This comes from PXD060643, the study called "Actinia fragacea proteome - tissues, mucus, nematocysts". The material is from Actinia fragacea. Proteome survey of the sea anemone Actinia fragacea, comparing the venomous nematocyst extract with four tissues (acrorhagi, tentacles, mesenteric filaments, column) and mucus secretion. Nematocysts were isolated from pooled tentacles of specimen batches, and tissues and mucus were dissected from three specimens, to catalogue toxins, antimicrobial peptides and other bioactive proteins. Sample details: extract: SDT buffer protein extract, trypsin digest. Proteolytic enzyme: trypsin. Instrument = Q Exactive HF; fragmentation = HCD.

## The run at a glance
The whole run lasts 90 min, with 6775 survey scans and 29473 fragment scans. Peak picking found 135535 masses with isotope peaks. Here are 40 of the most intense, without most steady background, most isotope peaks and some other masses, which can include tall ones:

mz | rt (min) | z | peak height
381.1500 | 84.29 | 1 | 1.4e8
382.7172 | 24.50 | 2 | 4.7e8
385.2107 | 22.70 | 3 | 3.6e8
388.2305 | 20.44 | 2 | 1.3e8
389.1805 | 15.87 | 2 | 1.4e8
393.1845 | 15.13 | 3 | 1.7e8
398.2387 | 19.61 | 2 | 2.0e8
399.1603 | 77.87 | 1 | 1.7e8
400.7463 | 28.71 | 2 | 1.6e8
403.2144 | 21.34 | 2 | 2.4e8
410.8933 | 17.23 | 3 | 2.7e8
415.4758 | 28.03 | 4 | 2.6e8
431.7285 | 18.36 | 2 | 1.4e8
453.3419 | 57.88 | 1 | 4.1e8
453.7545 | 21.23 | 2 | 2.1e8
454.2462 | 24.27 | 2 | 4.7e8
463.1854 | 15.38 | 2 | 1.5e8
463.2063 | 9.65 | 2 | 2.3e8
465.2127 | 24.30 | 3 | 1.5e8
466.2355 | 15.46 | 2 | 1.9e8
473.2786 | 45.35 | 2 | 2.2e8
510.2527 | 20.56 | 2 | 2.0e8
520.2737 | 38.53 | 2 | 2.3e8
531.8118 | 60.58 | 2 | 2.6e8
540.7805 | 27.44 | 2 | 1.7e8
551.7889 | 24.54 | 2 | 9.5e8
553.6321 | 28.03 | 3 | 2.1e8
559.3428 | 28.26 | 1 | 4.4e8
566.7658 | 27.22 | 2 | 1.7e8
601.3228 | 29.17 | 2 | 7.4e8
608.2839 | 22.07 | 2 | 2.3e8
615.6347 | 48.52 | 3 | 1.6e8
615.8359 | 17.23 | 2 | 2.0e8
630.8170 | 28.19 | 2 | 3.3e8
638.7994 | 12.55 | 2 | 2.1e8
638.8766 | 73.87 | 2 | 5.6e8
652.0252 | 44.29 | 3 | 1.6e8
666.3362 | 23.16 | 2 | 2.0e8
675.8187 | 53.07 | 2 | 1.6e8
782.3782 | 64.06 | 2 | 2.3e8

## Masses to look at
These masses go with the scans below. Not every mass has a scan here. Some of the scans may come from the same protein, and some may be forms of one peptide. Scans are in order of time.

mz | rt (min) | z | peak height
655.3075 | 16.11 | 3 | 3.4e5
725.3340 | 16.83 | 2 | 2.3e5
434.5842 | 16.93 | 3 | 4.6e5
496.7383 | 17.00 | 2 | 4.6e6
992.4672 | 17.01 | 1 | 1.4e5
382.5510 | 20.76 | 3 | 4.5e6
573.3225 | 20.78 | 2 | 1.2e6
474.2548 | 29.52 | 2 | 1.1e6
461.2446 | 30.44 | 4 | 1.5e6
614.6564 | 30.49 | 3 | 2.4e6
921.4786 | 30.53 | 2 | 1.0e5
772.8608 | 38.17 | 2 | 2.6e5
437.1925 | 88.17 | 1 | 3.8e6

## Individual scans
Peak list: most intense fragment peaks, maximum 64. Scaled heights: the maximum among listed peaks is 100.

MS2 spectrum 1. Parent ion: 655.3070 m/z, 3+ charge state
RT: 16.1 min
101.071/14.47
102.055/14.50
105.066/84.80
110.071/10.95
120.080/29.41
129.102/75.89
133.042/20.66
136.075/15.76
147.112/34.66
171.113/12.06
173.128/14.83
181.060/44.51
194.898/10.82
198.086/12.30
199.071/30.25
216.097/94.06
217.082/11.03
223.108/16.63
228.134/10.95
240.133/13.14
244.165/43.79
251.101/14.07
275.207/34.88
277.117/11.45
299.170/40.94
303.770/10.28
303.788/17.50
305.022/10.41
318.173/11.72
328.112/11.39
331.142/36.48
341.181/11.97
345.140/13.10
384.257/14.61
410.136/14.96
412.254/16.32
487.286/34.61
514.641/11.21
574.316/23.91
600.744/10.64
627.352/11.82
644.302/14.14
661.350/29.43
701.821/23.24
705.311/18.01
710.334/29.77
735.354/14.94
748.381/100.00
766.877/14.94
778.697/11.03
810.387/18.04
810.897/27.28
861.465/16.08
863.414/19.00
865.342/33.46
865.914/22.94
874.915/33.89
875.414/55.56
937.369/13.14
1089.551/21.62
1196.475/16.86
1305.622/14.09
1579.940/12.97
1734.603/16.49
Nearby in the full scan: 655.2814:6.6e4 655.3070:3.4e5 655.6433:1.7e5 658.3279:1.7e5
Leading candidate: SQESLNSENNLSSSPDKK
P(correct): 0.99
From: Ribosome-binding protein 1-like (LOC116301044, A0A6P8IH09, Actinia tenebrosa)
Peak assignments:
101.07: immonium Q
102.06: immonium E
129.10: y1-H2O
147.11: y1
198.09: b2-H2O
199.07: b2-NH3
216.10: b2
217.08: ES internal
228.13: LN internal
275.21: y2
328.11: b3-NH3
341.18: PDK internal
345.14: b3
487.29: y4
574.32: y5
661.35: y6
701.82: y13-NH3²⁺
710.33: y13²⁺
748.38: y7
766.88: y14²⁺
810.39: y15²⁺
861.47: y8
865.91: y16-H2O²⁺
874.92: y16²⁺
875.41: y16²⁺ 13C
1089.55: y10
1305.62: y12

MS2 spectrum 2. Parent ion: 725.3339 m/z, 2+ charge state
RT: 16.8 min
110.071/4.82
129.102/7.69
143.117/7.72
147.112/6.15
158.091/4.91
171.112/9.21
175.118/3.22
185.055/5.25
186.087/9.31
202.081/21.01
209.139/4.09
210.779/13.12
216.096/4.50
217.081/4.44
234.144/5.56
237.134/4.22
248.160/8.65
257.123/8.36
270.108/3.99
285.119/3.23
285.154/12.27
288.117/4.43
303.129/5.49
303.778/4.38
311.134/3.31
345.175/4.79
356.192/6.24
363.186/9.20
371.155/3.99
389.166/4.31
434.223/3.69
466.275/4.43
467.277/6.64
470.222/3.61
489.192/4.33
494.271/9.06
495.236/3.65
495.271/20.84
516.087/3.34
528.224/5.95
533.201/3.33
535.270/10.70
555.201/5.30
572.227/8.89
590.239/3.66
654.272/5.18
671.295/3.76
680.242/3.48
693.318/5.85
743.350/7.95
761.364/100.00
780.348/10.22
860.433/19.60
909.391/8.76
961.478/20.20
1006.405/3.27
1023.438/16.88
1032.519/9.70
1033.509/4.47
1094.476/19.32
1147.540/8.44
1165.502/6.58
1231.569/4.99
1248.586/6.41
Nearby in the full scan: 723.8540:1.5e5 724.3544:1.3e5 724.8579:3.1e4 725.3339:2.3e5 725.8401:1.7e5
Leading candidate: VANAANESGC(+57.02)LDTK
P(correct): 0.99
From: serine--tRNA ligase (LOC116300296, A0A6P8IA72, Actinia tenebrosa)
Peak assignments:
129.10: y1-H2O
143.12: a2
147.11: y1
171.11: b2
248.16: y2
257.12: ANA internal
285.15: b3
345.18: y3-H2O
356.19: b4
363.19: y3
693.32: y6
780.35: y7
909.39: y8
1006.41: y9-NH3
1023.44: y9
1094.48: y10
1165.50: y11

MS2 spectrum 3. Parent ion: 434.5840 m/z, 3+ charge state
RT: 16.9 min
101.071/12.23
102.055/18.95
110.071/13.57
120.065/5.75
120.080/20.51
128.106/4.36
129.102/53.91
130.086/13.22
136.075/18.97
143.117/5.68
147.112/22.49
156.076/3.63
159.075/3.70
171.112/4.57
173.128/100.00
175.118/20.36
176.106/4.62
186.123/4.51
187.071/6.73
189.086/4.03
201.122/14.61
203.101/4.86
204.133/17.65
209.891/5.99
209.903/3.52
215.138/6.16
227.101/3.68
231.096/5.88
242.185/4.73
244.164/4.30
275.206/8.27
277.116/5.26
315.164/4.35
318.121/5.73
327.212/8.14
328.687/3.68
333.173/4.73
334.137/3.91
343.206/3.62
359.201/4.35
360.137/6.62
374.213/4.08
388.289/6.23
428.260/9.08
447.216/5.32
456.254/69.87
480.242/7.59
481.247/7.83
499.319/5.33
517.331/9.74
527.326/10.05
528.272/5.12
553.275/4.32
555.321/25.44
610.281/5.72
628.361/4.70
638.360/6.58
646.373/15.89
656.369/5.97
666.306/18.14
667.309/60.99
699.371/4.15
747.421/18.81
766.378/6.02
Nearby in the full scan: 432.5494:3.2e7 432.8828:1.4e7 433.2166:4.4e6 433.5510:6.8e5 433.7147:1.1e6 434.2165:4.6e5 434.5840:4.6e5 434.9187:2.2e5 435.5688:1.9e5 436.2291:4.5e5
Leading candidate: RLGEVTEELKK
P(correct): 0.99
From: Ribosome-binding protein 1-like (LOC116301044, A0A6P8IH09, Actinia tenebrosa)
Peak assignments:
102.06: immonium E
129.10: y1-H2O
130.09: y1-NH3
147.11: y1
275.21: y2
327.21: b3
328.69: b6²⁺
360.14: TEE internal
374.21: y6²⁺
388.29: y3
428.26: a4
456.25: b4
499.32: y4-H2O
517.33: y4
527.33: a5
555.32: b5
628.36: y5-H2O
638.36: b6-H2O
646.37: y5
656.37: b6
747.42: y6

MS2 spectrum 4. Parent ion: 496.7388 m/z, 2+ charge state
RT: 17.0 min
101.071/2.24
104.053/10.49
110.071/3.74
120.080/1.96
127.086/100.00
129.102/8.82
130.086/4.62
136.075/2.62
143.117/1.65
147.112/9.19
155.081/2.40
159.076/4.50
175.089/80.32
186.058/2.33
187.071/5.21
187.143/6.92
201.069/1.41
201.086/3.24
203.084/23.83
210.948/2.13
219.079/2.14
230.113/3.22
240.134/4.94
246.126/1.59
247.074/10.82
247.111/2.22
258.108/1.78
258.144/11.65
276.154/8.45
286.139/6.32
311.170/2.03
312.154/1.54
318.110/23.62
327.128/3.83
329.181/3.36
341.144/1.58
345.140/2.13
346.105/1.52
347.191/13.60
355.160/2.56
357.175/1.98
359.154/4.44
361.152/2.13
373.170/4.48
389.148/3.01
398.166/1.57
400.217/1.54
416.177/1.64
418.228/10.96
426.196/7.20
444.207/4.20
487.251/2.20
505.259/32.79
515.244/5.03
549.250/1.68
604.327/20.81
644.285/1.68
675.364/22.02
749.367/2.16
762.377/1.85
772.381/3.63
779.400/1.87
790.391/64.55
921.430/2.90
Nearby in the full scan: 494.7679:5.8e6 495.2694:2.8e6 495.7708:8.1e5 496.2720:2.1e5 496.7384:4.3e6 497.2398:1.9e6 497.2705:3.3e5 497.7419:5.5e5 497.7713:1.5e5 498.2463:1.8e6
Leading candidate: AMDAVSAAEK
P(correct): 0.99
From: Ribosome-binding protein 1-like (LOC116301044, A0A6P8IH09, Actinia tenebrosa)
Peak assignments:
104.05: immonium M
129.10: y1-H2O
130.09: y1-NH3
147.11: y1
159.08: SA internal
175.09: a2
187.07: DA internal
201.09: AE internal
203.08: b2
219.08: MD-CO internal
230.11: SAA internal
247.07: MD internal
258.14: y2-H2O
276.15: y2
286.14: DAV internal
318.11: b3
329.18: y3-H2O
347.19: y3
359.15: SAAE internal
361.15: a4
373.17: DAVS internal
389.15: b4
400.22: y4-H2O
418.23: y4
487.25: y5-H2O
505.26: y5
604.33: y6
675.36: y7
772.38: y8-H2O
790.39: y8
921.43: y9

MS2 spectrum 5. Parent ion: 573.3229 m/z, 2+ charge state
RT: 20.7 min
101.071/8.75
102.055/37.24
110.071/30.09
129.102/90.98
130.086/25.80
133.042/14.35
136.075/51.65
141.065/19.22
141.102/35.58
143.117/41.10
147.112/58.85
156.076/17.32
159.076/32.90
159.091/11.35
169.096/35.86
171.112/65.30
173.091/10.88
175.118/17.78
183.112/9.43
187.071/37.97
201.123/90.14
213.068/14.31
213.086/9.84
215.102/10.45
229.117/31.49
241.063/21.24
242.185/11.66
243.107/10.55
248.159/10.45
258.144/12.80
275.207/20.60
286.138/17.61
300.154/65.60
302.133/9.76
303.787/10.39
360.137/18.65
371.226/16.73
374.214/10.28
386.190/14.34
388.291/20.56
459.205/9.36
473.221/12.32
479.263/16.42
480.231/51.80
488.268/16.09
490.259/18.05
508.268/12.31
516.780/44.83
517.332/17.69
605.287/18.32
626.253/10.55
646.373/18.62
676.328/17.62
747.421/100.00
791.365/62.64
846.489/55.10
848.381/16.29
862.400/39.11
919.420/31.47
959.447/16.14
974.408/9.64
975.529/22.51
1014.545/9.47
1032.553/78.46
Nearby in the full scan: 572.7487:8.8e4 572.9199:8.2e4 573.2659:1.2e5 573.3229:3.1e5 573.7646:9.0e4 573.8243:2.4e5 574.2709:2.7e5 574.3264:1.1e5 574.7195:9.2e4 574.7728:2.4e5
Against scan 3, the neutral mass is about 156.10 Da lighter. Shared peaks include that scan's y1, y2, y3, y4, y5, y6 and y6²⁺. Moved by the same mass: scan 3's b3 to 171.11 (b2 here), b4 to 300.15 (b3 here).
Leading candidate: LGEVTEELKK
P(correct): 0.99
From: Ribosome-binding protein 1-like (LOC116301044, A0A6P8IH09, Actinia tenebrosa)
Peak assignments:
102.06: immonium E
129.10: y1-H2O
130.09: y1-NH3
143.12: a2
147.11: y1
171.11: b2
275.21: y2
286.14: GEV internal
300.15: b3
360.14: TEE internal
371.23: ELK internal
374.21: y6²⁺
388.29: y3
459.21: EVTE internal
473.22: TEEL internal
479.26: y8-H2O²⁺
488.27: y8²⁺
508.27: y9-NH3²⁺
516.78: y9²⁺
517.33: y4
646.37: y5
747.42: y6
846.49: y7
975.53: y8
1014.55: y9-H2O
1032.55: y9

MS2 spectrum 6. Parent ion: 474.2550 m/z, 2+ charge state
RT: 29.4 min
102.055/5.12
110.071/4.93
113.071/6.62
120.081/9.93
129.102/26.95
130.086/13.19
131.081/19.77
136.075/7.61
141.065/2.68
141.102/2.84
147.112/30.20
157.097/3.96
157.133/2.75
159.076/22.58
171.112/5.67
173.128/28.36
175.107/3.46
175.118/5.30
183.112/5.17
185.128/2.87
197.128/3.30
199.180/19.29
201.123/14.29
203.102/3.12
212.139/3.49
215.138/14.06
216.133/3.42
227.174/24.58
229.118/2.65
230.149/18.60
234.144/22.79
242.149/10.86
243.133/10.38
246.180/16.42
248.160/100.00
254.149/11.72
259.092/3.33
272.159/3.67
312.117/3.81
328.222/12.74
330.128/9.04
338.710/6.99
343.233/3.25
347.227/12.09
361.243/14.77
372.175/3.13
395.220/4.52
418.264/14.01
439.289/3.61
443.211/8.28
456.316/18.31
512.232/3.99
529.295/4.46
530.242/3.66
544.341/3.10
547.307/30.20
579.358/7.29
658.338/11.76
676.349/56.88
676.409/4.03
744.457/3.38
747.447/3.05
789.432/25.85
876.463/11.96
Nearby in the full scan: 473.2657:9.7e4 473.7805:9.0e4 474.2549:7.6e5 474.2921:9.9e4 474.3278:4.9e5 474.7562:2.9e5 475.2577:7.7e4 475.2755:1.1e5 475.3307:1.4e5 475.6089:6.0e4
Leading candidate: ASLEEALSK
P(correct): 0.99
From: Ribosome-binding protein 1-like (LOC116301044, A0A6P8IH09, Actinia tenebrosa)
Peak assignments:
102.06: immonium E
129.10: y1-H2O
130.09: y1-NH3
131.08: a2
141.07: b2-H2O
147.11: y1
157.13: AL-CO internal
159.08: b2
185.13: AL internal
201.12: y4-NH3²⁺
215.14: LE-CO internal
216.13: y2-H2O
234.14: y2
243.13: LE internal
254.15: b3-H2O
259.09: EE internal
272.16: b3
312.12: EEA-H2O internal
330.13: EEA internal
347.23: y3
372.18: LEE internal
395.22: y7²⁺
418.26: y4
443.21: LEEA internal
512.23: b5-H2O
529.30: y5-H2O
530.24: b5
547.31: y5
658.34: y6-H2O
676.35: y6
789.43: y7
876.46: y8

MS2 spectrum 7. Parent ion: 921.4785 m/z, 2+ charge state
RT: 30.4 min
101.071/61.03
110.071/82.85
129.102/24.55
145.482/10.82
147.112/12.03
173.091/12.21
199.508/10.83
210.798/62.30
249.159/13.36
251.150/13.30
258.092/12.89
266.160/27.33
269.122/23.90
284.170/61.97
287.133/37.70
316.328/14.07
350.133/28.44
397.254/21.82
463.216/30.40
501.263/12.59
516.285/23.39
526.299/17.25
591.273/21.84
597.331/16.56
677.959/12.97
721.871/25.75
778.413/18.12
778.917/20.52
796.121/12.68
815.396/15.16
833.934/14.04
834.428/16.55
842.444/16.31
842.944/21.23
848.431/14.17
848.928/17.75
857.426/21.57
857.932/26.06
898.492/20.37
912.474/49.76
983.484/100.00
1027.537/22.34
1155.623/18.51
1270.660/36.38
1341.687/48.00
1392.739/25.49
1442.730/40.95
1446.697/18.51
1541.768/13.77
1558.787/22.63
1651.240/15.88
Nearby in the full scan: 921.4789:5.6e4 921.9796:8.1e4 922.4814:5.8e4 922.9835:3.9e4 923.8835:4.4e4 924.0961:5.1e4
Leading candidate: ASQLTADKESLTAELHK
P(correct): 0.99
From: Ribosome-binding protein 1-like (LOC116301044, A0A6P8IH09, Actinia tenebrosa)
Peak assignments:
101.07: immonium Q
110.07: immonium H
129.10: y1-H2O
147.11: y1
173.09: TA internal
251.15: LH internal
266.16: y2-H2O
269.12: b3-H2O
284.17: y2
287.13: b3
397.25: y3
501.26: b5
526.30: y4
597.33: y5
721.87: y13²⁺
778.41: y14²⁺
778.92: y14²⁺ 13C
833.93: y15-NH3²⁺
842.44: y15²⁺
842.94: y15²⁺ 13C
848.43: b16²⁺
848.93: b16²⁺ 13C
898.49: y8
912.47: prec-H2O²⁺
1027.54: y9
1155.62: y10
1270.66: y11
1341.69: y12
1442.73: y13
1541.77: b15-NH3
1558.79: b15

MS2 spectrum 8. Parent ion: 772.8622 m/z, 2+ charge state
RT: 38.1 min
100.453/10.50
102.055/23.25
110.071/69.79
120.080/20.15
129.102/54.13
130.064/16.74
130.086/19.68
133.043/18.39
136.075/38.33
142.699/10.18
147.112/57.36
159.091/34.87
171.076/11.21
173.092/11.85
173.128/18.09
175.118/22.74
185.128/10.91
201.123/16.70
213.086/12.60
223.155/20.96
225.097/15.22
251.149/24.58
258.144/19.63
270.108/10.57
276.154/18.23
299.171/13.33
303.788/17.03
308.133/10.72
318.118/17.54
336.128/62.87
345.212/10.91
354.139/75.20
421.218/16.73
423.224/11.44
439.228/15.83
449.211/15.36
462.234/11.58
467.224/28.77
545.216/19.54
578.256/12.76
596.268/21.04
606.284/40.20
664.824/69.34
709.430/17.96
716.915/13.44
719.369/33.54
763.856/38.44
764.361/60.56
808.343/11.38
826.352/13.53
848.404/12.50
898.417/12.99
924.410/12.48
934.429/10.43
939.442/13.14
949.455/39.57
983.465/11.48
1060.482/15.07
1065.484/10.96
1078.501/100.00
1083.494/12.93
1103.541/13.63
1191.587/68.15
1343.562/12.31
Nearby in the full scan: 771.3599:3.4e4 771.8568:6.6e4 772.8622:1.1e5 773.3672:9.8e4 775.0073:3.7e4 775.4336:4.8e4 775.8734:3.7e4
Leading candidate: ESHIETEIGSWEK
P(correct): 0.99
From: Ribosome-binding protein 1-like (LOC116301044, A0A6P8IH09, Actinia tenebrosa)
Peak assignments:
102.06: a1
110.07: immonium H
129.10: y1-H2O
130.09: y1-NH3
147.11: y1
159.09: immonium W
223.16: HI-CO internal
225.10: SH internal
251.15: HI internal
258.14: y2-H2O
276.15: y2
336.13: b3-H2O
354.14: b3
439.23: a4
449.21: b4-H2O
462.23: y3
467.22: b4
578.26: b5-H2O
596.27: b5
606.28: y5
664.82: y11²⁺
719.37: y6
763.86: prec-H2O²⁺
764.36: prec-NH3²⁺
808.34: b7-H2O
826.35: b7
848.40: y7
939.44: b8
949.46: y8
1060.48: y9-H2O
1065.48: b10-H2O
1078.50: y9
1083.49: b10
1191.59: y10

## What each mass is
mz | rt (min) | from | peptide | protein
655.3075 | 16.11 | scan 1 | SQESLNSENNLSSSPDKK | Ribosome-binding protein 1-like (A0A6P8IH09)
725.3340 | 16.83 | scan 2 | VANAANESGC(+57.02)LDTK | serine--tRNA ligase (A0A6P8IA72)
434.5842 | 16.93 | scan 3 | RLGEVTEELKK | Ribosome-binding protein 1-like (A0A6P8IH09)
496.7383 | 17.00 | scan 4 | AMDAVSAAEK | Ribosome-binding protein 1-like (A0A6P8IH09)
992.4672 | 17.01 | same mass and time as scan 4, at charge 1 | AMDAVSAAEK | Ribosome-binding protein 1-like (A0A6P8IH09)
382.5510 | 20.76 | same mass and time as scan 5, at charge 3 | LGEVTEELKK | Ribosome-binding protein 1-like (A0A6P8IH09)
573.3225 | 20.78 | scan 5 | LGEVTEELKK | Ribosome-binding protein 1-like (A0A6P8IH09)
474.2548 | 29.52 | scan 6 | ASLEEALSK | Ribosome-binding protein 1-like (A0A6P8IH09)
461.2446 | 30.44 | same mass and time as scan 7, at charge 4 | ASQLTADKESLTAELHK | Ribosome-binding protein 1-like (A0A6P8IH09)
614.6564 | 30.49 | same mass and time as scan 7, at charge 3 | ASQLTADKESLTAELHK | Ribosome-binding protein 1-like (A0A6P8IH09)
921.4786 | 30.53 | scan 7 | ASQLTADKESLTAELHK | Ribosome-binding protein 1-like (A0A6P8IH09)
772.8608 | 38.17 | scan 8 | ESHIETEIGSWEK | Ribosome-binding protein 1-like (A0A6P8IH09)
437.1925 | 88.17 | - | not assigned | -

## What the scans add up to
- Scans 1, 3, 4, 5, 6, 7 and 8: 7 peptides of Ribosome-binding protein 1-like (LOC116301044, A0A6P8IH09, Actinia tenebrosa). These scans cover residues 383-399, 452-462, 713-722, 829-841, 990-998 and 1005-1022 of its 1109 residues.